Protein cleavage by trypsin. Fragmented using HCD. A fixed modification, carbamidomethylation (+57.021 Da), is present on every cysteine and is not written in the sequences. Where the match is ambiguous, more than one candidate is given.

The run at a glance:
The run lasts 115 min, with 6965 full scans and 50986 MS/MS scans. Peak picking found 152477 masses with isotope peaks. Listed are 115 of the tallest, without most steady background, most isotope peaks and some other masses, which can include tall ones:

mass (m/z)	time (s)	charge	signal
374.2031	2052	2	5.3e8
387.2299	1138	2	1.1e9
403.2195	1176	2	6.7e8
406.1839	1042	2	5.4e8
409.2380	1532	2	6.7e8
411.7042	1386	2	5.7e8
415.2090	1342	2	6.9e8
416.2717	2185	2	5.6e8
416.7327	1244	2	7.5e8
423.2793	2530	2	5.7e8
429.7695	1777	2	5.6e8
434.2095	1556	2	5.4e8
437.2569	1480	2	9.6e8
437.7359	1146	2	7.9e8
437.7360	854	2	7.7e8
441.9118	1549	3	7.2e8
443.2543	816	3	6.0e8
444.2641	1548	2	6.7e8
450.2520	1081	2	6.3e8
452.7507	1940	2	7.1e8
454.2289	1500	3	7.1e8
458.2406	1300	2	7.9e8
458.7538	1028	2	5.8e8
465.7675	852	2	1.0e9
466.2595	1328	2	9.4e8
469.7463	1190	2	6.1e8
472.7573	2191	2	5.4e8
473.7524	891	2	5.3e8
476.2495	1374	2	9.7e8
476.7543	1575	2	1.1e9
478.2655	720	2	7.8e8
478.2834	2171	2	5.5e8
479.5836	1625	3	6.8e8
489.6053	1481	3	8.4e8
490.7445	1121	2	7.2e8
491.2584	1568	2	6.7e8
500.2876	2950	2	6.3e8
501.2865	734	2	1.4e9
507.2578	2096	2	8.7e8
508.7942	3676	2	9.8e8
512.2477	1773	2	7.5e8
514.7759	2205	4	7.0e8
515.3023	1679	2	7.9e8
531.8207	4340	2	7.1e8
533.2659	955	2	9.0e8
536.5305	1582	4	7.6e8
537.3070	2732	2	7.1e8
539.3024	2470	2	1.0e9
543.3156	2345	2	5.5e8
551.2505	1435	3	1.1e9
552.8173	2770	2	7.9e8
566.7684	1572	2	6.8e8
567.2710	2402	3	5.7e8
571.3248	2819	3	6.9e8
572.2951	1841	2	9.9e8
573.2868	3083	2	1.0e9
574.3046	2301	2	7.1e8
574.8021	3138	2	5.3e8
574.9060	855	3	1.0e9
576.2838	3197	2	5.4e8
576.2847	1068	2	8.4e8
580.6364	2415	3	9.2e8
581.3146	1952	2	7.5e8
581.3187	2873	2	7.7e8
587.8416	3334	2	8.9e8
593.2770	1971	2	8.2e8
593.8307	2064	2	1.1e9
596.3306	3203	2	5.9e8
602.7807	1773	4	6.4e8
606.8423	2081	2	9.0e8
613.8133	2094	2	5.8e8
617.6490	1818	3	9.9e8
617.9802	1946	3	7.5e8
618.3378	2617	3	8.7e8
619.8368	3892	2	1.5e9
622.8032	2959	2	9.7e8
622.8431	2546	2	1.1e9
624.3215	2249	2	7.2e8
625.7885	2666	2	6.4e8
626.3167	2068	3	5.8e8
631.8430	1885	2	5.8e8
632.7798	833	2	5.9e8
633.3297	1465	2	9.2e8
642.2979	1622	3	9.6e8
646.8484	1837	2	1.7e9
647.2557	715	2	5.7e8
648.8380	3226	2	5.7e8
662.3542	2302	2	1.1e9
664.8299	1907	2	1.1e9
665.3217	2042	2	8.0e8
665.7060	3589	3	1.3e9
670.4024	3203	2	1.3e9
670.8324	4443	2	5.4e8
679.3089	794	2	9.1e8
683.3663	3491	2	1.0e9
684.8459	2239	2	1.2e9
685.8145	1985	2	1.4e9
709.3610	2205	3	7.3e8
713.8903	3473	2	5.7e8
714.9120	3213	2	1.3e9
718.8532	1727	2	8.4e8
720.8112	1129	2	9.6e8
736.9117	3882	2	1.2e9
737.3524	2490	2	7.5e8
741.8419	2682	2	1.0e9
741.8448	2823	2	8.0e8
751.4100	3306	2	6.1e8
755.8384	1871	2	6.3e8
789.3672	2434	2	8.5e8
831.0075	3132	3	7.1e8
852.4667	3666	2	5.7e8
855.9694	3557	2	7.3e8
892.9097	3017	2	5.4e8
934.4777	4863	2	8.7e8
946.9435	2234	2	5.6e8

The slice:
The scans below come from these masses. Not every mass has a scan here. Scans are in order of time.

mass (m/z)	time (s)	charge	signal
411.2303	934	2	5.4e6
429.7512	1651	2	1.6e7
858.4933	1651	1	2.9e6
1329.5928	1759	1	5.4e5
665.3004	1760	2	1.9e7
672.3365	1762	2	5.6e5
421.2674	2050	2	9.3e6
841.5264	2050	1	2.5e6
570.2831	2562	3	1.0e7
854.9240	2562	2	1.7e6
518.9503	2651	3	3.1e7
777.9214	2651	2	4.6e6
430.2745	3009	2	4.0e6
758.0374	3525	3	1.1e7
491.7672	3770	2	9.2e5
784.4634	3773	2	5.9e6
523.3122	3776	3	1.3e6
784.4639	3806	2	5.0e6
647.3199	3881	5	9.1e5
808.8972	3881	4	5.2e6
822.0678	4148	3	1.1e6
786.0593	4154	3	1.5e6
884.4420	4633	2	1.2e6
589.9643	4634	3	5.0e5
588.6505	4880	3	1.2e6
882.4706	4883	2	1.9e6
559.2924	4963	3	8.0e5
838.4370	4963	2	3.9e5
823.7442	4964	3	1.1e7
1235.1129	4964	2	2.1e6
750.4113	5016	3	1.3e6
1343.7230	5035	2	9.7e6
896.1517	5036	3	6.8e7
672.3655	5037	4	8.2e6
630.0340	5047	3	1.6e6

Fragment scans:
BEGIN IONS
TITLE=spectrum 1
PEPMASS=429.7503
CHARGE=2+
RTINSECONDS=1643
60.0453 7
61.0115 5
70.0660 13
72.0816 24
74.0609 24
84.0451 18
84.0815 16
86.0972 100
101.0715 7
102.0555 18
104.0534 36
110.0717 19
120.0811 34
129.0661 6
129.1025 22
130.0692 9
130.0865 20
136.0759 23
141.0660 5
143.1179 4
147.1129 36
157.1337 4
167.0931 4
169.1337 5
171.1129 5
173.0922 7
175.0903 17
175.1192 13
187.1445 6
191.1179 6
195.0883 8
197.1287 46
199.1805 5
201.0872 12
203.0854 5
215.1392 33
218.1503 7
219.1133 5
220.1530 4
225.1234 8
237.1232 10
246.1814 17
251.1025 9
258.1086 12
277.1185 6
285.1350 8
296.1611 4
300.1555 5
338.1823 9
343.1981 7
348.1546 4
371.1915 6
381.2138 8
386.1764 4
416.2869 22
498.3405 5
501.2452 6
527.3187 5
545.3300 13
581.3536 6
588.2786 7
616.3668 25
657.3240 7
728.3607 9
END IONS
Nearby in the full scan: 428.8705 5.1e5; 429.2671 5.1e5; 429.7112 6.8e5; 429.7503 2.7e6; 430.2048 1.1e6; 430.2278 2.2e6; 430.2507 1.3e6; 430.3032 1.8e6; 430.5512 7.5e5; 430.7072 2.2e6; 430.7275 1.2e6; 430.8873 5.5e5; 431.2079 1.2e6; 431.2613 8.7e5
Best match: ELAEGLVK
ID confidence: very likely, 95%
Peak identities: y1 = 147.1129, y2 = 246.1814, y4 = 416.2869, y5 = 545.3300, y6 = 616.3668, y1-H2O = 129.1025, y1-NH3 = 130.0865, y5-H2O = 527.3187, b2-H2O = 225.1234, b3-H2O = 296.1611, a1 = 102.0555, a2 = 215.1392, internal-AEG = 258.1086, internal-EGL = 300.1555, internal-LAEG = 371.1915, imm V = 72.0816, imm E-H2O = 84.0451, imm K-NH3 = 84.0815, imm L/I = 86.0972

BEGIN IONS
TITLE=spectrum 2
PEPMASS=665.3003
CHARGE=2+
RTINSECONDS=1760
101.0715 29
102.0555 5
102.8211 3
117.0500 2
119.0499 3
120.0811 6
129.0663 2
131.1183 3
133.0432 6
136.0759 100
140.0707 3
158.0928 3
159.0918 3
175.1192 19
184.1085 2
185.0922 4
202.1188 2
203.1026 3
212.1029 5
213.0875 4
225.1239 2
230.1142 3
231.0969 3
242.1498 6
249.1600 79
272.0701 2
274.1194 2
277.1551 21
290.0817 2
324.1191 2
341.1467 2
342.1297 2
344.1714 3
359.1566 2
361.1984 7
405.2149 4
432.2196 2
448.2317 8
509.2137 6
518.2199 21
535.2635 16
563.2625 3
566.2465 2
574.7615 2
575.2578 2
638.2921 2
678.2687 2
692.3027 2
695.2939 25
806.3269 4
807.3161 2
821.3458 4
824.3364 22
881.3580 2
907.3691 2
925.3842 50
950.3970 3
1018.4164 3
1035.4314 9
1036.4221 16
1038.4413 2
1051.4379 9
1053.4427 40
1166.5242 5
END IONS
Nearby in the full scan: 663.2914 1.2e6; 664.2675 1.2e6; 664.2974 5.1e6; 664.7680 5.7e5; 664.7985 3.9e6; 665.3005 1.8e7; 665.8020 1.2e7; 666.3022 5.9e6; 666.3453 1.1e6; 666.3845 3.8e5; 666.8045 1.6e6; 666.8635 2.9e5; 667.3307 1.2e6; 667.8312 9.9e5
Best match: YLQTECSSWR
ID confidence: near certain, 99%
Peak identities: y1 = 175.1192, y2 = 361.1984, y3 = 448.2317, y4 = 535.2635, y5 = 695.2939, y6 = 824.3364, y7 = 925.3842, y8 = 1053.4427, y9 = 1166.5242, b2 = 277.1551, b3 = 405.2149, y1-NH3 = 158.0928, y2-NH3 = 344.1714, y5-NH3 = 678.2687, y6-H2O = 806.3269, y6-NH3 = 807.3161, y7-H2O = 907.3691, y8-H2O = 1035.4314, y8-NH3 = 1036.4221, y8-H2O^2 = 518.2199, y9-H2O^2 = 574.7615, y9-NH3^2 = 575.2578, a2 = 249.1600, internal-QT-CO = 202.1188, internal-TE-CO = 203.1026, internal-QT-H2O = 212.1029, internal-TE-H2O = 213.0875, internal-QT = 230.1142, internal-TE = 231.0969, internal-LQ = 242.1498, internal-EC-H2O = 272.0701, internal-SW = 274.1194, internal-EC = 290.0817, internal-QTE-H2O = 341.1467, internal-QTE = 359.1566, imm Q = 101.0715, imm E = 102.0555, imm C(cam) = 133.0432, imm Y = 136.0759, imm W = 159.0918

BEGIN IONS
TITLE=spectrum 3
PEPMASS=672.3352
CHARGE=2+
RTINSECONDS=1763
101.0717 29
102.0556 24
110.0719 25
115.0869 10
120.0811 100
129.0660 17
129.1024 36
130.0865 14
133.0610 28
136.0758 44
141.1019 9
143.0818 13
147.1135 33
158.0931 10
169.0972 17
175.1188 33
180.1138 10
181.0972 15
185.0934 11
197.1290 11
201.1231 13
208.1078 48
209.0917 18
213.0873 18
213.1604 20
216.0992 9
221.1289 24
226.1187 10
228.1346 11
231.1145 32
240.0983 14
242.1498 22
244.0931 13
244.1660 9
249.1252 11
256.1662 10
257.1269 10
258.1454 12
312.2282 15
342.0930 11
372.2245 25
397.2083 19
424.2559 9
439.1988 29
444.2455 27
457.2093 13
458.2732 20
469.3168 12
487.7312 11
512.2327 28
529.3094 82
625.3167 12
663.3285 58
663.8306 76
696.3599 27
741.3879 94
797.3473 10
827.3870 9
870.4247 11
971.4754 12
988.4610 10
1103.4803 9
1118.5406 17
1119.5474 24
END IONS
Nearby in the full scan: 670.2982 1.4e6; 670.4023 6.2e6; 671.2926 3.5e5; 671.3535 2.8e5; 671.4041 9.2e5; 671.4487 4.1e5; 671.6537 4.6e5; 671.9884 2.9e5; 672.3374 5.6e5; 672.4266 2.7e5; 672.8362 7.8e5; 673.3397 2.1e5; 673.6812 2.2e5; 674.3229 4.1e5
Best match: QPFTEPDAPVSR
ID confidence: near certain, 99%
Peak identities: y1 = 175.1188, y4 = 458.2732, y5 = 529.3094, y7 = 741.3879, y8 = 870.4247, y9 = 971.4754, y10 = 1118.5406, b2 = 226.1187, y1-NH3 = 158.0931, b2-H2O = 208.1078, b2-NH3 = 209.0917, b4-NH3 = 457.2093, b7-H2O = 797.3473, a1 = 101.0717, precursor-H2O^2 = 663.3285, internal-AP-CO = 141.1019, internal-AP = 169.0972, internal-PD-CO = 185.0934, internal-PV = 197.1290, internal-PD = 213.0873, internal-FT-CO = 221.1289, internal-FT-H2O = 231.1145, internal-FT = 249.1252, imm E = 102.0556, imm F = 120.0811, precursor-H2O^2 isotope = 663.8306

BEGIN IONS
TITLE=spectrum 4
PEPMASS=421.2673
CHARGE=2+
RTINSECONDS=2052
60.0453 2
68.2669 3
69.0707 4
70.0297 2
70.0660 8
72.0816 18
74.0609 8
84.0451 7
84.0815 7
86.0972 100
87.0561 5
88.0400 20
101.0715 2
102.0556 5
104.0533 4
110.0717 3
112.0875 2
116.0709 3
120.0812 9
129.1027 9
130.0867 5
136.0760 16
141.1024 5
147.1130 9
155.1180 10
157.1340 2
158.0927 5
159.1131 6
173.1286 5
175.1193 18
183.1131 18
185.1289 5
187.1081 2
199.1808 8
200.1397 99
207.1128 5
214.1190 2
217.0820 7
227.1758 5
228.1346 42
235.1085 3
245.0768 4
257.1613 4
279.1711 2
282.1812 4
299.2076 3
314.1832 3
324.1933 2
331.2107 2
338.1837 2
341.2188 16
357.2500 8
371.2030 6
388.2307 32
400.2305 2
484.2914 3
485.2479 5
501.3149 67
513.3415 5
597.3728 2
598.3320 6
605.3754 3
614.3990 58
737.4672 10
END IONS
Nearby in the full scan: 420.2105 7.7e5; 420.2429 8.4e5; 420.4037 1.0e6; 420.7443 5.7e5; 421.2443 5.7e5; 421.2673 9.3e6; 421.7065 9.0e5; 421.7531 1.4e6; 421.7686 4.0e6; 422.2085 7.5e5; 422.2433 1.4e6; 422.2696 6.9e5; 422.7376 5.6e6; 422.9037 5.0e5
Best match: NLILGGVR
ID confidence: near certain, 99%
Peak identities: y1 = 175.1193, y3 = 331.2107, y4 = 388.2307, y5 = 501.3149, y6 = 614.3990, b2 = 228.1346, b3 = 341.2188, y1-NH3 = 158.0927, y2-NH3 = 257.1613, y3-NH3 = 314.1832, y4-NH3 = 371.2030, y5-NH3 = 484.2914, y6-NH3 = 597.3728, b3-NH3 = 324.1933, a1 = 87.0561, a2 = 200.1397, internal-LI-CO = 199.1808, internal-GGV = 214.1190, internal-LI = 227.1758, imm V = 72.0816, imm L/I = 86.0972, imm R-NH3 = 112.0875

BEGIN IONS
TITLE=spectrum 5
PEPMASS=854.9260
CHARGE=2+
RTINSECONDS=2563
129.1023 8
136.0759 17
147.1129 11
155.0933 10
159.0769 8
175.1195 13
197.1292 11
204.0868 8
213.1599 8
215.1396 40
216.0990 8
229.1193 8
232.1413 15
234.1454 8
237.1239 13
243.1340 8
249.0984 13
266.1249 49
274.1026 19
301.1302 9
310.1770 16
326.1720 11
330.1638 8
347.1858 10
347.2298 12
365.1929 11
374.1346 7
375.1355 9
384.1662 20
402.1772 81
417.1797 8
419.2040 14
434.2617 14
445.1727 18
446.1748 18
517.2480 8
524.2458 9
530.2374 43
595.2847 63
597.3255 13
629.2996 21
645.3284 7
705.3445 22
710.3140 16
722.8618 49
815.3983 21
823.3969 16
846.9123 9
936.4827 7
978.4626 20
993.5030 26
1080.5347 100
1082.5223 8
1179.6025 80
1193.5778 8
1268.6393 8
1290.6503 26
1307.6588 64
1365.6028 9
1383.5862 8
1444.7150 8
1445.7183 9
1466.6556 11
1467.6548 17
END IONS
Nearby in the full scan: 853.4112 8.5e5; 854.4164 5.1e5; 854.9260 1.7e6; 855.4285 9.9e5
Best match: TYHQVSGLIDAYEGR
ID confidence: very likely, 90%
Peak identities: y1 = 175.1195, y2 = 232.1413, y4 = 524.2458, y5 = 595.2847, y6 = 710.3140, y7 = 823.3969, y8 = 936.4827, y9 = 993.5030, y10 = 1080.5347, y11 = 1179.6025, y12 = 1307.6588, y13 = 1444.7150, y13^2 = 722.8618, b3 = 402.1772, b4 = 530.2374, b5 = 629.2996, y12-NH3 = 1290.6503, y12-H2O^2 = 645.3284, b3-H2O = 384.1662, a2 = 237.1239, internal-ID = 229.1193, internal-HQ = 266.1249, internal-YH = 301.1302, internal-HQV = 365.1929, imm Y = 136.0759, y13 isotope = 1445.7183

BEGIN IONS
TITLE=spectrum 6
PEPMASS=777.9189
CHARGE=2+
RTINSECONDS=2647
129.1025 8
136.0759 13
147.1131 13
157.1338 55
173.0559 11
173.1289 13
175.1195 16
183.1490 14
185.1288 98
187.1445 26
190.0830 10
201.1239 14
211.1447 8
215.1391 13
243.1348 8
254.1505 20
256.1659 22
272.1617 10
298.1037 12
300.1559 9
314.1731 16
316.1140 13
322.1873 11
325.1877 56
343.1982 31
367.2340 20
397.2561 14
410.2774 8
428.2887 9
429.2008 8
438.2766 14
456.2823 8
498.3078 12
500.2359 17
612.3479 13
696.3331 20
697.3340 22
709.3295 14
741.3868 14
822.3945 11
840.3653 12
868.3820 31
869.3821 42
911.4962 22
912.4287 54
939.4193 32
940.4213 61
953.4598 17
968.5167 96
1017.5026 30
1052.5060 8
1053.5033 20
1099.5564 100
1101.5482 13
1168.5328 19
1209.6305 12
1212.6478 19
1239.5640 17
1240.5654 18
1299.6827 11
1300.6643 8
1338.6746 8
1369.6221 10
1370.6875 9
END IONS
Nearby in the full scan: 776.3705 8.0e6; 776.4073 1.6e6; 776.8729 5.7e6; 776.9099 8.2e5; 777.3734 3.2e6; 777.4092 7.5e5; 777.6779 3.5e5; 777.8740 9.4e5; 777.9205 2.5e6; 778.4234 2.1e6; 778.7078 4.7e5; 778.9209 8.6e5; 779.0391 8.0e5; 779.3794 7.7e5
Best match: LAASIMGGLENTHIK
ID confidence: near certain, 99%
Peak identities: y1 = 147.1131, y3 = 397.2561, y4 = 498.3078, y5 = 612.3479, y6 = 741.3868, y8 = 911.4962, y9 = 968.5167, y10 = 1099.5564, y11 = 1212.6478, y12 = 1299.6827, b2 = 185.1288, b3 = 256.1659, b4 = 343.1982, b5 = 456.2823, y1-H2O = 129.1025, b4-H2O = 325.1877, b5-H2O = 438.2766, a2 = 157.1338, a5 = 428.2887, internal-SI-CO = 173.1289, internal-SI = 201.1239, internal-LE-CO = 215.1391, internal-LE = 243.1348, internal-ASI-H2O = 254.1505, internal-ASI = 272.1617, internal-GLE = 300.1559

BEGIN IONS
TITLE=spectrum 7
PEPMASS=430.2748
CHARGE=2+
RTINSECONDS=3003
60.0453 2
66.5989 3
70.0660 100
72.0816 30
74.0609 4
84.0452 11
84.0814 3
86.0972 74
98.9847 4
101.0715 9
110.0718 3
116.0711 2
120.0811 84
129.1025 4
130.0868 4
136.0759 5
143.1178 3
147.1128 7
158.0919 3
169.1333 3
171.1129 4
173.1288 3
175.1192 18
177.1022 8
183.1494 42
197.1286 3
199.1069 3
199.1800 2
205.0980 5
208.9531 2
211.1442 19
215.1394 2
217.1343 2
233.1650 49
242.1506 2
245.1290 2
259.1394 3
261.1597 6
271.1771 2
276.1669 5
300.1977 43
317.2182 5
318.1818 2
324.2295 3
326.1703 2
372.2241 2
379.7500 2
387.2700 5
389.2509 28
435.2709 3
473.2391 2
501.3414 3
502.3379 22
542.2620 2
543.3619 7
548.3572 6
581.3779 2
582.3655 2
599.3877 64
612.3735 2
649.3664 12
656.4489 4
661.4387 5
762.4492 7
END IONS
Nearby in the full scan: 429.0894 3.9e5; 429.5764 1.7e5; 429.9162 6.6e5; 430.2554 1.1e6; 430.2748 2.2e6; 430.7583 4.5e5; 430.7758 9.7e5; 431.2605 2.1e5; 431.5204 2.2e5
Best match: TPLLFIR
ID confidence: likely, 80%
Not ruled out: FLPLLTR [long shot, 15%]
Peak identities, assuming the first: y1 = 175.1192, y3 = 435.2709, y4 = 548.3572, y5 = 661.4387, y6^2 = 379.7500, b2 = 199.1069, y1-NH3 = 158.0919, y2-NH3 = 271.1771, a1 = 74.0609, a2 = 171.1129, internal-PLL = 324.2295, imm P = 70.0660, imm L/I = 86.0972, imm F = 120.0811

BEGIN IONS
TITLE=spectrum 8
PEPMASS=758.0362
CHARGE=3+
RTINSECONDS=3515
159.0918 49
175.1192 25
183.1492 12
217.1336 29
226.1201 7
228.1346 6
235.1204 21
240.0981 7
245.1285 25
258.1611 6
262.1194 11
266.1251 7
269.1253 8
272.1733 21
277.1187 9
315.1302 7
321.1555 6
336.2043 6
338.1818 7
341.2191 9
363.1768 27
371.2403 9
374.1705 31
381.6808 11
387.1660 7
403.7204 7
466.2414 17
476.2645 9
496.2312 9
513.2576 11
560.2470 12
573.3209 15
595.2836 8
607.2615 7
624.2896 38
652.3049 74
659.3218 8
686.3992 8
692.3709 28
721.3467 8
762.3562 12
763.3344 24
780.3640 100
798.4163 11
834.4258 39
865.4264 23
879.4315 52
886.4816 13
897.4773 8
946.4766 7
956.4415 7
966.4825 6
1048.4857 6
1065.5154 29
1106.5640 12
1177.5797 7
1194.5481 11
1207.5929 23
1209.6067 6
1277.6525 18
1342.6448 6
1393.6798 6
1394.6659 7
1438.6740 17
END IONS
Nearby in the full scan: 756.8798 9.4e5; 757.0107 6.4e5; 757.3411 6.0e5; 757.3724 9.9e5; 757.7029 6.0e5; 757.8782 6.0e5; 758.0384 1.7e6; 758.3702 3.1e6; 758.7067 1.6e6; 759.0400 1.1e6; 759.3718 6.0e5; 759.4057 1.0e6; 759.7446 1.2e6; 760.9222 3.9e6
Best match: FNPHQPIPFEWVQGEQYR
ID confidence: near certain, 99%
Peak identities: y1 = 175.1192, y2 = 338.1818, y3 = 466.2414, y4 = 595.2836, y5 = 652.3049, y6 = 780.3640, y7 = 879.4315, y8 = 1065.5154, y9 = 1194.5481, y11 = 1438.6740, b2 = 262.1194, b4 = 496.2312, b5 = 624.2896, b6 = 721.3467, b7 = 834.4258, b10 = 1207.5929, b11 = 1393.6798, y2-NH3 = 321.1555, y6-H2O = 762.3562, y6-NH3 = 763.3344, y6-H2O^2 = 381.6808, y8-NH3 = 1048.4857, b5-NH3 = 607.2615, internal-PF-CO = 217.1336, internal-QP = 226.1201, internal-VQ = 228.1346, internal-PH = 235.1204, internal-PF = 245.1285, internal-HQ = 266.1251, internal-FE = 277.1187, internal-QGE = 315.1302, internal-PHQ = 363.1768, internal-PFE = 374.1705, internal-HQPI = 476.2645, internal-PFEW = 560.2470, internal-PFEWV = 659.3218, imm W = 159.0918

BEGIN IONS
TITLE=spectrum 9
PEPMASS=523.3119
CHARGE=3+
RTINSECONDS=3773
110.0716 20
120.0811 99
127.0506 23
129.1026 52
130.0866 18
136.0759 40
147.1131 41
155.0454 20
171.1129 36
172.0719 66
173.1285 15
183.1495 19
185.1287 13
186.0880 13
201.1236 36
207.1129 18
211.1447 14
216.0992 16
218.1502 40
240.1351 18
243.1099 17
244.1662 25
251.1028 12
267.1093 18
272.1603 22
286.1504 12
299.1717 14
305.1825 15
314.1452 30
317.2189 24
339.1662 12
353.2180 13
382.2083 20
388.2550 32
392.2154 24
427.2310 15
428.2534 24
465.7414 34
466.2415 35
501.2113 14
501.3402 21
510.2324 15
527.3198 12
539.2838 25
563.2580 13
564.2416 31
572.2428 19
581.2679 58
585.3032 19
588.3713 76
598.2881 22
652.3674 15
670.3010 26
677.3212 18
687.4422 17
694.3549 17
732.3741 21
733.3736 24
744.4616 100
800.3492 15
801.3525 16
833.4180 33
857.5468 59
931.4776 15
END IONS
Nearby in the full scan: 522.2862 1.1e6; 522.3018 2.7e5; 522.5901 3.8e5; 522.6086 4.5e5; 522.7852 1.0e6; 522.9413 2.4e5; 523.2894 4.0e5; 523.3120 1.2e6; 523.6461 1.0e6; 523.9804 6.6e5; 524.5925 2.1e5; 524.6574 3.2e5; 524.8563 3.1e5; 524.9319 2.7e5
Best match: GNLGANAILGVSLAVAK
ID confidence: near certain, 99%
Peak identities: y1 = 147.1131, y2 = 218.1502, y3 = 317.2189, y4 = 388.2550, y5 = 501.3402, y6 = 588.3713, y7 = 687.4422, y8 = 744.4616, y9 = 857.5468, b2 = 172.0719, y1-H2O = 129.1026, y1-NH3 = 130.0866, y2-NH3 = 201.1236, b2-NH3 = 155.0454, b6-NH3 = 510.2324, b7-NH3 = 581.2679, b8-NH3 = 694.3549, internal-GAN = 243.1099, internal-SLA = 272.1603, internal-NAI = 299.1717, internal-GANA = 314.1452

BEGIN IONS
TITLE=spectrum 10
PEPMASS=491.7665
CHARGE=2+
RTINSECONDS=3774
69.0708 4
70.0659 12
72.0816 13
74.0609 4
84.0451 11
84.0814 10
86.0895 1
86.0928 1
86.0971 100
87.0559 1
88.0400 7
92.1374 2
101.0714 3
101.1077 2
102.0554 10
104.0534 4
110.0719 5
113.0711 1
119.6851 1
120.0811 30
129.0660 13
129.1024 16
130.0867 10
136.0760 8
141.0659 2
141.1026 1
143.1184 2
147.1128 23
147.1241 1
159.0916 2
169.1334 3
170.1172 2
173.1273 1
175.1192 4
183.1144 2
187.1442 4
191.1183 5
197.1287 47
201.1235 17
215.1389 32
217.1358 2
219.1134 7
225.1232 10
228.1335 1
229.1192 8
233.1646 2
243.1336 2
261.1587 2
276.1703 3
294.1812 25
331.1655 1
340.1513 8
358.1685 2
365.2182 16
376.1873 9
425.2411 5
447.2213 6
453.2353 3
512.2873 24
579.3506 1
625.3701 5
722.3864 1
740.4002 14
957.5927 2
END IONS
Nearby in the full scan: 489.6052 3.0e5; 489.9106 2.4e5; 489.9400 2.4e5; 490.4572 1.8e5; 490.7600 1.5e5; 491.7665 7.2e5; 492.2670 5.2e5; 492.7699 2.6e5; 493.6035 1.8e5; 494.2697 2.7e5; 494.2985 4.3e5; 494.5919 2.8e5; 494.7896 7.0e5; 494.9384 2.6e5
Best match: EIDIFAFK
ID confidence: near certain, 99%
Peak identities: y1 = 147.1128, y2 = 294.1812, y3 = 365.2182, y4 = 512.2873, y5 = 625.3701, y6 = 740.4002, b2 = 243.1336, y1-H2O = 129.1024, y1-NH3 = 130.0867, y2-H2O = 276.1703, y6-H2O = 722.3864, b2-H2O = 225.1232, b3-H2O = 340.1513, b4-H2O = 453.2353, a1 = 102.0554, a2 = 215.1389, internal-FA-CO = 191.1183, internal-ID-CO = 201.1235, internal-FA = 219.1134, internal-ID = 229.1192, internal-IF-CO = 233.1646, internal-IF = 261.1587, internal-DIF = 376.1873, internal-DIFA = 447.2213, imm E-H2O = 84.0451, imm K-NH3 = 84.0814, imm L/I = 86.0971, imm D = 88.0400, imm K = 101.1077, imm F = 120.0811

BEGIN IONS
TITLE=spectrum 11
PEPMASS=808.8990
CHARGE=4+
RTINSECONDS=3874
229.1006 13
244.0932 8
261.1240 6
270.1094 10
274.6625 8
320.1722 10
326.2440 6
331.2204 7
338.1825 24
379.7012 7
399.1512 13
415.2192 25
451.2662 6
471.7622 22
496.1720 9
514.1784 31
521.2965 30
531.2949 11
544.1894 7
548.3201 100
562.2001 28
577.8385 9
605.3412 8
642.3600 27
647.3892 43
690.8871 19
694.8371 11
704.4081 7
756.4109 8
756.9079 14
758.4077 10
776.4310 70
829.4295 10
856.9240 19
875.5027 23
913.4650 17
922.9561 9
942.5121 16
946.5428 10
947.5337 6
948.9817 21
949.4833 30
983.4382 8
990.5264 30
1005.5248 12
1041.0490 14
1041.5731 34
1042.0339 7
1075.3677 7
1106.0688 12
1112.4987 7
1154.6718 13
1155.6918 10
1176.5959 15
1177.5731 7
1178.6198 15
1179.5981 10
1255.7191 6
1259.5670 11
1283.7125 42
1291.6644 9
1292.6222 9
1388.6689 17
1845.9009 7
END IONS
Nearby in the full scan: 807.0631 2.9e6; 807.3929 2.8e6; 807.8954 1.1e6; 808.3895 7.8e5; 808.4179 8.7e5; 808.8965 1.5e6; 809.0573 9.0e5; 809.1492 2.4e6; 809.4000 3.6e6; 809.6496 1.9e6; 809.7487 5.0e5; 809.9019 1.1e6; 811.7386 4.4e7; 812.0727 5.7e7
Best match: SLHPSVHALVLEPMMSDPDGEDVEVPYIR
ID confidence: near certain, 99%
Peak identities: y3 = 451.2662, y4 = 548.3201, y4^2 = 274.6625, y5 = 647.3892, y6 = 776.4310, y7 = 875.5027, y8 = 990.5264, y10 = 1176.5959, y12 = 1388.6689, y12^2 = 694.8371, b3 = 338.1825, b7^2 = 379.7012, b8 = 829.4295, b8^2 = 415.2192, b9 = 942.5121, b9^2 = 471.7622, b10^2 = 521.2965, b11 = 1154.6718, b11^2 = 577.8385, b12 = 1283.7125, b12^2 = 642.3600, b13^2 = 690.8871, b14^2 = 756.4109, b17^2 = 922.9561, y4-NH3 = 531.2949, b3-H2O = 320.1722, a12 = 1255.7191, internal-PM = 229.1006, internal-PY = 261.1240, internal-PDG = 270.1094, internal-LVL = 326.2440, internal-PDGE = 399.1512, internal-PDGED = 514.1784, internal-PMMSD = 562.2001, internal-PSVHAL = 605.3412

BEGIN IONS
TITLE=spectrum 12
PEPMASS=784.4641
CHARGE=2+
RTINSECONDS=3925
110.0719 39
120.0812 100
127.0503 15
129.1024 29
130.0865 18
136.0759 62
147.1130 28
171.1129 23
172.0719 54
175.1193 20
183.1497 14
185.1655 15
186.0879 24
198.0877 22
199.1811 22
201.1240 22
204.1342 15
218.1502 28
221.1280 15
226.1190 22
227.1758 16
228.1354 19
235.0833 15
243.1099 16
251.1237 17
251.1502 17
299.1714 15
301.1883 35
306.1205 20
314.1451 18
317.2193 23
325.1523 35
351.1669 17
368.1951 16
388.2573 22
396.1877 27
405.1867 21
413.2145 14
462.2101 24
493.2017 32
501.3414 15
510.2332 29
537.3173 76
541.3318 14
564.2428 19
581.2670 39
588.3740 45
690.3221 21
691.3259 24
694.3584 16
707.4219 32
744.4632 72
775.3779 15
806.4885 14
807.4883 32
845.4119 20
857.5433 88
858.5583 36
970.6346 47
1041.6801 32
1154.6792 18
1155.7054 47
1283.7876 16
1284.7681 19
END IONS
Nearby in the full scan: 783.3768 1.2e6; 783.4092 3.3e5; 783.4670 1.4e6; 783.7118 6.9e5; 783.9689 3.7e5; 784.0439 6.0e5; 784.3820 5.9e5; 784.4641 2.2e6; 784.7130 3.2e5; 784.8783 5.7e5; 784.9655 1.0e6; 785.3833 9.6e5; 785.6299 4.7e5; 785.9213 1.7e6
Same neutral mass as scan 9, at another charge, but 3 min later. Recurring here: that scan's y1, y2, y3, y4, y5, y6, y8 and y9.
Best match: GNLGANAILGVSLAVAK
ID confidence: near certain, 99%
Peak identities: y1 = 147.1130, y2 = 218.1502, y3 = 317.2193, y4 = 388.2573, y5 = 501.3414, y6 = 588.3740, y8 = 744.4632, y9 = 857.5433, y10 = 970.6346, y11 = 1041.6801, y12 = 1155.7054, y14 = 1283.7876, b2 = 172.0719, b5 = 413.2145, y1-H2O = 129.1024, y1-NH3 = 130.0865, y2-NH3 = 201.1240, b4-NH3 = 325.1523, b5-NH3 = 396.1877, b6-NH3 = 510.2332, b7-NH3 = 581.2670, b8-NH3 = 694.3584, internal-GAN = 243.1099, internal-NAI = 299.1714, internal-GANA = 314.1451

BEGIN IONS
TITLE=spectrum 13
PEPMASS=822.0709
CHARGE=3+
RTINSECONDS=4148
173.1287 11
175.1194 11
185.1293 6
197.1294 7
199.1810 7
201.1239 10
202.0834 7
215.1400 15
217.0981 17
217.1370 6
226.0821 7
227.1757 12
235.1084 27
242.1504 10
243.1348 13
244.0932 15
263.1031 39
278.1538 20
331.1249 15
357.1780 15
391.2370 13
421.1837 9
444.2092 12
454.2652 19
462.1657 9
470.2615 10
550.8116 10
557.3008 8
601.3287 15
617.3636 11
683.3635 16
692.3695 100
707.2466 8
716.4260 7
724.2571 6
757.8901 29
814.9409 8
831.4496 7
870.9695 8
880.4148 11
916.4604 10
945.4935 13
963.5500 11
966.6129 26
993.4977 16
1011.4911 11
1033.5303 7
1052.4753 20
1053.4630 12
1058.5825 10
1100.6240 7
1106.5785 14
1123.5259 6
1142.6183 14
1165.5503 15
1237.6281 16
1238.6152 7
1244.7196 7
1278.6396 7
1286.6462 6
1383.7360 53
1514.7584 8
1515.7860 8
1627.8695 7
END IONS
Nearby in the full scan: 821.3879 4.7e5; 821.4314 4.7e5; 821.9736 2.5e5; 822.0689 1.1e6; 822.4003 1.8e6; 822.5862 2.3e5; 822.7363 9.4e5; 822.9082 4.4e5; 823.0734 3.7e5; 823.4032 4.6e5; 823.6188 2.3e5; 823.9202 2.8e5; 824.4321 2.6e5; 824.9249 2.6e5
Best match: FDMSNELLMPGEHTSATVLLMK
ID confidence: very likely, 90%
Peak identities: y2 = 278.1538, y3 = 391.2370, y9 = 963.5500, y10 = 1100.6240, y10^2 = 550.8116, y13 = 1383.7360, y13^2 = 692.3695, y14 = 1514.7584, y14^2 = 757.8901, y15 = 1627.8695, y16^2 = 870.9695, b2 = 263.1031, b6 = 724.2571, y13-H2O^2 = 683.3635, b6-NH3 = 707.2466, a2 = 235.1084, internal-TV-CO = 173.1287, internal-LL-CO = 199.1810, internal-TV = 201.1239, internal-SN = 202.0834, internal-EL-CO = 215.1400, internal-NE-H2O = 226.0821, internal-LL = 227.1757, internal-EL = 243.1348, internal-NE = 244.0932, internal-SNE = 331.1249, internal-NEL = 357.1780, internal-PGEH = 421.1837, internal-SNEL = 444.2092, internal-MSNE = 462.1657, internal-NELL = 470.2615

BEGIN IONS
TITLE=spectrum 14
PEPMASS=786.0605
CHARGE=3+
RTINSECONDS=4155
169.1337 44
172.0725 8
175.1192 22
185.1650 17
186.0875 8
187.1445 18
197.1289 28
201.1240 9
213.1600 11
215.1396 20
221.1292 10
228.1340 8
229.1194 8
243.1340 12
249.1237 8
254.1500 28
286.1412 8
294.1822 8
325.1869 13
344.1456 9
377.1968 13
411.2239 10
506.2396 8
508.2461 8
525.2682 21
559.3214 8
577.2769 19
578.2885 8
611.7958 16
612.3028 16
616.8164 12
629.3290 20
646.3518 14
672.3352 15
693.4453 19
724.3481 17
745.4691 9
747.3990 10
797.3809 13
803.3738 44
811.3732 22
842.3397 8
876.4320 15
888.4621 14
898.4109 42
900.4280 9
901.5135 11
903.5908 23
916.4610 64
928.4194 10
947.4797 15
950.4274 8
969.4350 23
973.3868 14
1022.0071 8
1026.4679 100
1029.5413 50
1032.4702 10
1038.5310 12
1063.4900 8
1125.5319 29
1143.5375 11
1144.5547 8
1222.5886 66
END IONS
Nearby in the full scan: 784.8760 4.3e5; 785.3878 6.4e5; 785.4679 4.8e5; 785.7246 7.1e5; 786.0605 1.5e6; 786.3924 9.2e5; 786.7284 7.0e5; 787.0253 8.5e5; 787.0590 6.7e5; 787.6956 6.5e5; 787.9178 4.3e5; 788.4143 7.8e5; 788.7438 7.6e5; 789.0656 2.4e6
Best match: TLEQGCETIVYLAETSGNQLK selected as M+2
ID confidence: very likely, 90%
Peak identities: y5 = 559.3214, y6 = 646.3518, y7 = 747.3990, y8 = 876.4320, y9 = 947.4797, b2 = 215.1396, b9 = 1032.4702, y6-NH3 = 629.3290, b2-H2O = 197.1289, a2 = 187.1445

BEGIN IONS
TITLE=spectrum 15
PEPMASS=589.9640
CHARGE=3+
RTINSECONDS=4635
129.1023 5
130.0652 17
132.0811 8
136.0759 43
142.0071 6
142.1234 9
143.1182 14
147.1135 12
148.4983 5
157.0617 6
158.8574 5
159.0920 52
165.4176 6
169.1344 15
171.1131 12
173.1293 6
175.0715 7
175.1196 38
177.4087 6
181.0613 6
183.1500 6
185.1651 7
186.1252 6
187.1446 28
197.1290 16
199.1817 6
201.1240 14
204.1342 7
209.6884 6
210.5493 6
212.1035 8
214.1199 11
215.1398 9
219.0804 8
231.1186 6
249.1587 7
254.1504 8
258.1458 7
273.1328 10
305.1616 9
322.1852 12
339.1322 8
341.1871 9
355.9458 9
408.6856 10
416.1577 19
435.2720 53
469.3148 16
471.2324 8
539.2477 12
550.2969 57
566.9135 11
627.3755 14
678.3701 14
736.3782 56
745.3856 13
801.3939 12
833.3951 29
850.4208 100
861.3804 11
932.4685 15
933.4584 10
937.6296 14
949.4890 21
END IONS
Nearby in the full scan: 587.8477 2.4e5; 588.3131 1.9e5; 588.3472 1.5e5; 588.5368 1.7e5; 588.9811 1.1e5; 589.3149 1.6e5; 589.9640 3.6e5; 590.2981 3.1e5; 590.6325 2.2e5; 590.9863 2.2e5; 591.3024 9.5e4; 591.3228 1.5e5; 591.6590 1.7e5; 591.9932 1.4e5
Best match: LTESGLSMVNWDLFR
ID confidence: near certain, 99%
Peak identities: y1 = 175.1196, y2 = 322.1852, y3 = 435.2720, y4 = 550.2969, y5 = 736.3782, y6 = 850.4208, y7 = 949.4890, b2 = 215.1398, y2-NH3 = 305.1616, y6-NH3 = 833.3951, y7-NH3 = 932.4685, b2-H2O = 197.1290, a2 = 187.1446, internal-GL-CO = 143.1182, internal-GL = 171.1131, internal-LS-CO = 173.1293, internal-VN-CO = 186.1252, internal-LS = 201.1240, internal-VN = 214.1199, internal-SM = 219.0804, internal-MV = 231.1186, internal-SGL = 258.1458, internal-NWD = 416.1577, imm W = 159.0920

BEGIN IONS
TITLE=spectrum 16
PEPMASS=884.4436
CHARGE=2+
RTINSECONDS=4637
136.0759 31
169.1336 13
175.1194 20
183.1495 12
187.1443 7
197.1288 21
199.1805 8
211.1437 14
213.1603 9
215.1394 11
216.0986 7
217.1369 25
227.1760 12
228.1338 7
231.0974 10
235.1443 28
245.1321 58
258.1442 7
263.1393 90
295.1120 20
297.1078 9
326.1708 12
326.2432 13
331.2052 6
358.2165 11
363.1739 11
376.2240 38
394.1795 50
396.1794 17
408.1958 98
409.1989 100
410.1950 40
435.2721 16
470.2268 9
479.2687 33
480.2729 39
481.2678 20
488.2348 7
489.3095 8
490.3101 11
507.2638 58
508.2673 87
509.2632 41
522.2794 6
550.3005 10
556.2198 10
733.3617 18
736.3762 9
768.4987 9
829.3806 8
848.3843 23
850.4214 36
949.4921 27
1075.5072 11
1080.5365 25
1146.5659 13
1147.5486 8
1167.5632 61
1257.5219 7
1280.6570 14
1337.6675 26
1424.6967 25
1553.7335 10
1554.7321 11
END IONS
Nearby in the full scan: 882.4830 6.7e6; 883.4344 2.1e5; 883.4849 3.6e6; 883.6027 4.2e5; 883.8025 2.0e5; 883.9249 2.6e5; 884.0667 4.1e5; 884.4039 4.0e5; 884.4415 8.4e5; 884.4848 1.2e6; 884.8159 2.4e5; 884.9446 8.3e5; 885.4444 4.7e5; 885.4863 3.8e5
The same neutral mass as scan 15, in a different charge state and at about the same time. Recurring here: that scan's b2, y1, y3, y4, y5, y6 and y7.
Best match: LTESGLSMVNWDLFR
ID confidence: near certain, 99%
Peak identities: y1 = 175.1194, y3 = 435.2721, y4 = 550.3005, y5 = 736.3762, y6 = 850.4214, y7 = 949.4921, y8 = 1080.5365, y9 = 1167.5632, y10 = 1280.6570, y11 = 1337.6675, y12 = 1424.6967, y13 = 1553.7335, b2 = 215.1394, b5 = 488.2348, b2-H2O = 197.1288, b3-H2O = 326.1708, b5-H2O = 470.2268, a2 = 187.1443, internal-SGL = 258.1442, y13 isotope = 1554.7321

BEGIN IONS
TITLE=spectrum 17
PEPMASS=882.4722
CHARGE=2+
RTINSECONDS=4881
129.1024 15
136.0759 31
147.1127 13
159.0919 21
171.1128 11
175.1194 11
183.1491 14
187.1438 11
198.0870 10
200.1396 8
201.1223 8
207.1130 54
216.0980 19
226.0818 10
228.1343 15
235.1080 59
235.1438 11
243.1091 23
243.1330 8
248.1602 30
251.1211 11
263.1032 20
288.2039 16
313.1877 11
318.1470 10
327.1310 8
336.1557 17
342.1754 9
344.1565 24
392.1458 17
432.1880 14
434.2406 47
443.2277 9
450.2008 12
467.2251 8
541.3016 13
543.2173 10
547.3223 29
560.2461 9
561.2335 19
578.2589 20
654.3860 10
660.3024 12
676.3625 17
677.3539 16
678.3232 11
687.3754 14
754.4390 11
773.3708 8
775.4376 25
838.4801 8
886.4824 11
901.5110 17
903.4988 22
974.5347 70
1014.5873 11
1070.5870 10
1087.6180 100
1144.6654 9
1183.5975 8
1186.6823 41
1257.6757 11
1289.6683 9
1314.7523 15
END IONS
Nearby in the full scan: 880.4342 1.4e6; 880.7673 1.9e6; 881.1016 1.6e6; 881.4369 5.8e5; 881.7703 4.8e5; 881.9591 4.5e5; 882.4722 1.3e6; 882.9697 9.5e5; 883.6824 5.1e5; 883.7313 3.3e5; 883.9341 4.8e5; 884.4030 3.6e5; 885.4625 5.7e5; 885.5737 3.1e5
Best match: SFTNQVLAQVELWTK
ID confidence: near certain, 99%
Peak identities: y1 = 147.1127, y2 = 248.1602, y3 = 434.2406, y4 = 547.3223, y5 = 676.3625, y6 = 775.4376, y7 = 903.4988, y8 = 974.5347, y9 = 1087.6180, y10 = 1186.6823, y11 = 1314.7523, b2 = 235.1080, b3 = 336.1557, b4 = 450.2008, b5 = 578.2589, y1-H2O = 129.1024, y7-NH3 = 886.4824, y9-NH3 = 1070.5870, b3-H2O = 318.1470, b4-H2O = 432.1880, b5-H2O = 560.2461, b5-NH3 = 561.2335, b6-NH3 = 660.3024, a2 = 207.1130, internal-TN-H2O = 198.0870, internal-QV-CO = 200.1396, internal-TN = 216.0980, internal-QV = 228.1343, internal-NQ = 243.1091, internal-EL = 243.1330, internal-LAQ = 313.1877, internal-NQV = 342.1754, internal-TNQ = 344.1565, internal-TNQV = 443.2277, imm W = 159.0919

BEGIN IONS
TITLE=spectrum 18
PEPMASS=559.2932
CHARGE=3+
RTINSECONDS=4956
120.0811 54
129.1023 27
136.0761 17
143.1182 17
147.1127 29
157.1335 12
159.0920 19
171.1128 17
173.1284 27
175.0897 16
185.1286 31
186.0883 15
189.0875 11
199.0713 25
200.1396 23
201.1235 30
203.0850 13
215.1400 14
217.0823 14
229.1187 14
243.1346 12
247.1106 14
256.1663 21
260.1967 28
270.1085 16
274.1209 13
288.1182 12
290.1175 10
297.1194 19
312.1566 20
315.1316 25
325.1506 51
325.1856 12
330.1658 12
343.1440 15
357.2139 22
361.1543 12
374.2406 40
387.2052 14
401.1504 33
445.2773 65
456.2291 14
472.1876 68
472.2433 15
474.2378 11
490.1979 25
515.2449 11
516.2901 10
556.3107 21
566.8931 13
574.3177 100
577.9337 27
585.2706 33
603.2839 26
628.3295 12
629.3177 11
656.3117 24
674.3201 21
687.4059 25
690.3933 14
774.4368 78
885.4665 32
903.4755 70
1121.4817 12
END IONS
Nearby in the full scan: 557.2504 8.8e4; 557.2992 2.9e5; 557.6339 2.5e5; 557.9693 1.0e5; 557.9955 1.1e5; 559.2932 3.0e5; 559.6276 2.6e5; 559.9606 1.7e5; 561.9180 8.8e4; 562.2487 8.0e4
Best match: ESAMALAVESLEANLK
ID confidence: near certain, 99%
Peak identities: y1 = 147.1127, y2 = 260.1967, y3 = 374.2406, y4 = 445.2773, y5 = 574.3177, y6 = 687.4059, y7 = 774.4368, y8 = 903.4755, b2 = 217.0823, b3 = 288.1182, b5 = 490.1979, b6 = 603.2839, b7 = 674.3201, y1-H2O = 129.1023, y3-NH3 = 357.2139, y5-H2O = 556.3107, y8-H2O = 885.4665, b2-H2O = 199.0713, b3-H2O = 270.1085, b4-H2O = 401.1504, b5-H2O = 472.1876, b6-H2O = 585.2706, b7-H2O = 656.3117, a2 = 189.0875, internal-AV-CO = 143.1182, internal-AL-CO = 157.1335, internal-AV = 171.1128, internal-SL-CO = 173.1284, internal-AM-CO = 175.0897, internal-AL = 185.1286, internal-AN = 186.0883, internal-SL = 201.1235, internal-AM = 203.0850, internal-LE-CO = 215.1400, internal-VE = 229.1187, internal-LE = 243.1346, internal-ALA = 256.1663, internal-AMA = 274.1209, internal-SAM = 290.1175, internal-EAN-H2O = 297.1194, internal-ESL-H2O = 312.1566, internal-EAN = 315.1316, internal-ESL = 330.1658, internal-SAMA = 361.1543, internal-AMAL = 387.2052

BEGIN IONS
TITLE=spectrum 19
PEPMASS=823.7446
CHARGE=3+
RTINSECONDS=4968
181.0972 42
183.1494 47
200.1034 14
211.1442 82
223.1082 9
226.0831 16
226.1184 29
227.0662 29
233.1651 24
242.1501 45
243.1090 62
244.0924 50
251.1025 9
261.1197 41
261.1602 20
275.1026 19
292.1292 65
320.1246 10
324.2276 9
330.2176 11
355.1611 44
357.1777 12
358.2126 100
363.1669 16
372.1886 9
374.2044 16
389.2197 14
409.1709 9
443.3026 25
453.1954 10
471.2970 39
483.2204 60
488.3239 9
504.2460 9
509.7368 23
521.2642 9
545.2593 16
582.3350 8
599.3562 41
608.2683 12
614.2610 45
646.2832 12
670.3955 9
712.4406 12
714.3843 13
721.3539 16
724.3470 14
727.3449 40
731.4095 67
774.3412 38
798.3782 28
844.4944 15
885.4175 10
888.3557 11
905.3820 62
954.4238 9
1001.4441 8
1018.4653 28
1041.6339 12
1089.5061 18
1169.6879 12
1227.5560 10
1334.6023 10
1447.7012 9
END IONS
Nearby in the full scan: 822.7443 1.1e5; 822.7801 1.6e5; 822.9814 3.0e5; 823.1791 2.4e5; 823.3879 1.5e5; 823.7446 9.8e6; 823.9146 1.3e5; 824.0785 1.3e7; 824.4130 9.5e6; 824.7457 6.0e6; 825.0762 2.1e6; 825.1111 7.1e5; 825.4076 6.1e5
Best match: YQPQEQMIASSYAQLPLFLQN
ID confidence: near certain, 99%
Peak identities: y2 = 261.1197, y3 = 374.2044, y6 = 731.4095, y7 = 844.4944, b2 = 292.1292, b5 = 646.2832, b6 = 774.3412, b7 = 905.3820, b8 = 1018.4653, b9 = 1089.5061, y2-H2O = 243.1090, y2-NH3 = 244.0924, y3-NH3 = 357.1777, y4-NH3 = 504.2460, y6-NH3 = 714.3843, b2-NH3 = 275.1026, b7-NH3 = 888.3557, b8-NH3 = 1001.4441, internal-LPL = 324.2276, internal-PQE = 355.1611, internal-PLF = 358.2126, internal-YAQ = 363.1669, internal-FLQ = 389.2197, internal-ASSY = 409.1709, internal-LPLF = 471.2970, internal-QPQE = 483.2204, internal-PLFLQ = 599.3562, internal-PQEQM = 614.2610, internal-PQEQMI = 727.3449

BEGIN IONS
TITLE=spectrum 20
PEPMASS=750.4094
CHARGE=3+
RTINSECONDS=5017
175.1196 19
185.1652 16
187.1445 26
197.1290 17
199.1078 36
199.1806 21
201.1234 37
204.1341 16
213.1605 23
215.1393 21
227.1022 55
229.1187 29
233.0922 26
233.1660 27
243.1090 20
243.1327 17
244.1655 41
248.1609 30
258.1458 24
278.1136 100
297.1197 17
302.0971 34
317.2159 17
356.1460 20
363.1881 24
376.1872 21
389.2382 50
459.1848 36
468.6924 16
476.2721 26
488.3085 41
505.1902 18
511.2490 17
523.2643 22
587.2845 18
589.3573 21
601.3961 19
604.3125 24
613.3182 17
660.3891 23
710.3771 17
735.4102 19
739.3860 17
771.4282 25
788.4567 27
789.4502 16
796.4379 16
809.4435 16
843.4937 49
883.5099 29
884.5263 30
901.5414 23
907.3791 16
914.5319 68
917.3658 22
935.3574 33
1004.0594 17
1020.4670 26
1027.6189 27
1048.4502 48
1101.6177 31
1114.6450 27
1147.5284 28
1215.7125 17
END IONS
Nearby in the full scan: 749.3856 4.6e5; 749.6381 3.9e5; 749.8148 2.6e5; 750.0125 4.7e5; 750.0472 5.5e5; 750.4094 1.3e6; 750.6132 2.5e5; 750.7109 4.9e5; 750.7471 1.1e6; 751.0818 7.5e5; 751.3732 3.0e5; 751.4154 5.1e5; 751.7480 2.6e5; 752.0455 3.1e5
Best match: YNIGGVLSETTSLANQIVLEK
ID confidence: near certain, 99%
Peak identities: y3 = 389.2382, y4 = 488.3085, y5 = 601.3961, y7 = 843.4937, y8 = 914.5319, y9 = 1027.6189, y10 = 1114.6450, y11 = 1215.7125, b2 = 278.1136, b6 = 604.3125, y2-H2O = 258.1458, b6-NH3 = 587.2845
Probable second peptide in the scan: MREECQTLVAELQALLDTK (3+), giving y2 = 248.1609, y3 = 363.1881, y4 = 476.2721, y5 = 589.3573, y6 = 660.3891, y7 = 788.4567, y8 = 901.5414, b8 = 1048.4502, y10 = 1101.6177, b9 = 1147.5284

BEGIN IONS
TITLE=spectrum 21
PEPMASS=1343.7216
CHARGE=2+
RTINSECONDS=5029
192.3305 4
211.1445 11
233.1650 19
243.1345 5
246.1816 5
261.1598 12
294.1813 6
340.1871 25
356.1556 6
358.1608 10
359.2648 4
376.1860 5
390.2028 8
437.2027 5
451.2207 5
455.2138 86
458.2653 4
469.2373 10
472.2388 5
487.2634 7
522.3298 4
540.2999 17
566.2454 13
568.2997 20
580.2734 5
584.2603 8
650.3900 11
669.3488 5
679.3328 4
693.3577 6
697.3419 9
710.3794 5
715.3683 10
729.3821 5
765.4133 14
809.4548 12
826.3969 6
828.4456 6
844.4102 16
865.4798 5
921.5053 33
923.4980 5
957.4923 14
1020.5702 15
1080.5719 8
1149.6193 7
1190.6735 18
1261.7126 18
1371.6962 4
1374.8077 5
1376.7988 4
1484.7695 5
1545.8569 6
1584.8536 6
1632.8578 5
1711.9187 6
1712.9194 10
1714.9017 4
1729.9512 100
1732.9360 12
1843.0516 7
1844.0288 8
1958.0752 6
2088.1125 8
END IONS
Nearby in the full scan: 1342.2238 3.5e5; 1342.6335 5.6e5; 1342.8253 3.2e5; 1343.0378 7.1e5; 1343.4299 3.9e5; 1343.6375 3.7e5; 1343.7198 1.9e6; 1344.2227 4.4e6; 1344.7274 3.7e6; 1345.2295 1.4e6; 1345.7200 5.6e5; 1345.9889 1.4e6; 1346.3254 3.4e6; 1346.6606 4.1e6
Best match: FIEPIEDIPSGNIAGLVGVDQYLVK
ID confidence: near certain, 99%
Peak identities: y2 = 246.1816, y3 = 359.2648, y4 = 522.3298, y5 = 650.3900, y6 = 765.4133, y8 = 921.5053, y9 = 1020.5702, y11 = 1190.6735, y12 = 1261.7126, y13 = 1374.8077, y15 = 1545.8569, y17 = 1729.9512, y17^2 = 865.4798, y18 = 1843.0516, y19 = 1958.0752, b2 = 261.1598, b3 = 390.2028, b4 = 487.2634, b6 = 729.3821, b7 = 844.4102, b8 = 957.4923, y17-H2O = 1711.9187, y17-NH3 = 1712.9194, b4-H2O = 469.2373, b7-H2O = 826.3969, a2 = 233.1650, internal-PI = 211.1445, internal-IE = 243.1345, internal-IEP = 340.1871, internal-PSGN = 356.1556, internal-IED = 358.1608, internal-PIED = 455.2138, internal-PIEDI = 568.2997

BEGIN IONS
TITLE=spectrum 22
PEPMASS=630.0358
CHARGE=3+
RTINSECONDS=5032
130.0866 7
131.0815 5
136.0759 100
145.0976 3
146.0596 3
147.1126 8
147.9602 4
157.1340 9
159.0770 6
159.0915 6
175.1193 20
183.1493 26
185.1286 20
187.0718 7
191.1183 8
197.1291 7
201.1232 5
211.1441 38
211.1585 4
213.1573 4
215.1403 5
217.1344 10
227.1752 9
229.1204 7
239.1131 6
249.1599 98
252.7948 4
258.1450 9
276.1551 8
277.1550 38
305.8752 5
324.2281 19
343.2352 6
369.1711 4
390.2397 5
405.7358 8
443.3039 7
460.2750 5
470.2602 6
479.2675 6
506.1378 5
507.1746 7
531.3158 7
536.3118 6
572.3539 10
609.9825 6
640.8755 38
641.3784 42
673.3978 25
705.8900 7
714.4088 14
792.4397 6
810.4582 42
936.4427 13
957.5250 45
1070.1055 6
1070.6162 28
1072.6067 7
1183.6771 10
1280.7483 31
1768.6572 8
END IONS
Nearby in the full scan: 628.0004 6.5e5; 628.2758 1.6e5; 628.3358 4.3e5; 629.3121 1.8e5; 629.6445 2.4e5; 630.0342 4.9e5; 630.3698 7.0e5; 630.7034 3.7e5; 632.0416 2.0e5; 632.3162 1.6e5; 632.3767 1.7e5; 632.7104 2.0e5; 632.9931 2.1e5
Best match: YIIAFPIIFHTLNGIR
ID confidence: near certain, 99%
Peak identities: y1 = 175.1193, y5 = 572.3539, y6 = 673.3978, y7 = 810.4582, y7^2 = 405.7358, y8 = 957.5250, y8^2 = 479.2675, y9 = 1070.6162, y10 = 1183.6771, y11 = 1280.7483, y11^2 = 640.8755, y12^2 = 714.4088, b2 = 277.1550, b3 = 390.2397, y7-H2O = 792.4397, y8-H2O^2 = 470.2602, y12-NH3^2 = 705.8900, a2 = 249.1599, internal-IA-CO = 157.1340, internal-PI-CO = 183.1493, internal-IA = 185.1286, internal-TL-H2O = 197.1291, internal-PI = 211.1441, internal-TL = 215.1403, internal-II = 227.1752, internal-HT = 239.1131, internal-PII = 324.2281, imm Y = 136.0759, y11^2 isotope = 641.3784

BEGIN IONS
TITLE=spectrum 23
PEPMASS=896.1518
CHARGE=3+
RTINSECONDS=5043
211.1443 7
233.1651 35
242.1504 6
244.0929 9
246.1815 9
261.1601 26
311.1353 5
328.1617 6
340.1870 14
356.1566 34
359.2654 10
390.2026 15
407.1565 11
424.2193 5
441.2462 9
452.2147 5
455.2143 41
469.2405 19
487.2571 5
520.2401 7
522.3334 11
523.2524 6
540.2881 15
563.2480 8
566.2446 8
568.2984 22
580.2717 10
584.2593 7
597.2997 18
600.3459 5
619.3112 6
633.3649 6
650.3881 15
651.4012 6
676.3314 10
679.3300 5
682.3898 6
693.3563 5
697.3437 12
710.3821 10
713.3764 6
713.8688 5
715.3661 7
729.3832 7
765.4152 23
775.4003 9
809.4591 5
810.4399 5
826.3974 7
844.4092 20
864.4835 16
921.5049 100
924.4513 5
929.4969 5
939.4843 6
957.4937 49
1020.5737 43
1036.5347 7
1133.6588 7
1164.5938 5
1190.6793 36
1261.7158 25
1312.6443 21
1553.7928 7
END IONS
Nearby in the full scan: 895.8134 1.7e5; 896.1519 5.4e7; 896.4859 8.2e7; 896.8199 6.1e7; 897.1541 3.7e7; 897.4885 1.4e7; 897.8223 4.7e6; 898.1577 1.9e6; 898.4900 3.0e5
The same neutral mass as scan 21, at another charge and at about the same time. Shared peaks include that scan's y3, y4, y5, y6, y8, y9, y11 and y12.
Best match: FIEPIEDIPSGNIAGLVGVDQYLVK
ID confidence: near certain, 99%
Peak identities: y2 = 246.1815, y3 = 359.2654, y4 = 522.3334, y5 = 650.3881, y6 = 765.4152, y7 = 864.4835, y8 = 921.5049, y9 = 1020.5737, y10 = 1133.6588, y11 = 1190.6793, y12 = 1261.7158, b2 = 261.1601, b3 = 390.2026, b4 = 487.2571, b5 = 600.3459, b6 = 729.3832, b7 = 844.4092, b8 = 957.4937, b12 = 1312.6443, b15 = 1553.7928, y5-NH3 = 633.3649, b4-H2O = 469.2405, b7-H2O = 826.3974, b8-H2O = 939.4843, b9-H2O = 1036.5347, a2 = 233.1651, a8 = 929.4969, internal-PI = 211.1443, internal-IAG = 242.1504, internal-DQ = 244.0929, internal-IEP = 340.1870, internal-PSGN = 356.1566, internal-DQY = 407.1565, internal-PIED = 455.2143, internal-DQYL = 520.2401, internal-PIEDI = 568.2984

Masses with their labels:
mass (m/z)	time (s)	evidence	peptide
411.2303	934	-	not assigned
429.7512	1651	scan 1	ELAEGLVK
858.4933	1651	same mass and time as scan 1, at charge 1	ELAEGLVK
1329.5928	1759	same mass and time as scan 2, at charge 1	YLQTECSSWR
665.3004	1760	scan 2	YLQTECSSWR
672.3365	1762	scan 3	QPFTEPDAPVSR
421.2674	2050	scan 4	NLILGGVR
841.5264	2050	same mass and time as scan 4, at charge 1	NLILGGVR
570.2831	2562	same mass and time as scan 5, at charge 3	TYHQVSGLIDAYEGR
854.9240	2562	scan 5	TYHQVSGLIDAYEGR
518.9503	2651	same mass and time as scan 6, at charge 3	LAASIMGGLENTHIK
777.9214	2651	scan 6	LAASIMGGLENTHIK
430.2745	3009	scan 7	TPLLFIR (uncertain)
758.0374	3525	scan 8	FNPHQPIPFEWVQGEQYR
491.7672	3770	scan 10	EIDIFAFK
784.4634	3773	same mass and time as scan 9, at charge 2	GNLGANAILGVSLAVAK
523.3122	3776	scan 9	GNLGANAILGVSLAVAK
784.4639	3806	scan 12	GNLGANAILGVSLAVAK
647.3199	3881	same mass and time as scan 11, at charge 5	SLHPSVHALVLEPMMSDPDGEDVEVPYIR
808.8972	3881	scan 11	SLHPSVHALVLEPMMSDPDGEDVEVPYIR
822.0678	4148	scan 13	FDMSNELLMPGEHTSATVLLMK
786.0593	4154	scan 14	TLEQGCETIVYLAETSGNQLK selected as M+2
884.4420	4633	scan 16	LTESGLSMVNWDLFR
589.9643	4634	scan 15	LTESGLSMVNWDLFR
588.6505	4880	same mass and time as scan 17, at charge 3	SFTNQVLAQVELWTK
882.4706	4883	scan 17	SFTNQVLAQVELWTK
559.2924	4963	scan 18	ESAMALAVESLEANLK
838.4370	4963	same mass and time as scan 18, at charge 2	ESAMALAVESLEANLK
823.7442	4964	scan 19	YQPQEQMIASSYAQLPLFLQN
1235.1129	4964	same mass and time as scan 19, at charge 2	YQPQEQMIASSYAQLPLFLQN
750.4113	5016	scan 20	YNIGGVLSETTSLANQIVLEK
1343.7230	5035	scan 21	FIEPIEDIPSGNIAGLVGVDQYLVK
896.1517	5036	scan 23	FIEPIEDIPSGNIAGLVGVDQYLVK
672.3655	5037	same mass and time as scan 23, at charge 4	FIEPIEDIPSGNIAGLVGVDQYLVK
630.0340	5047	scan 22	YIIAFPIIFHTLNGIR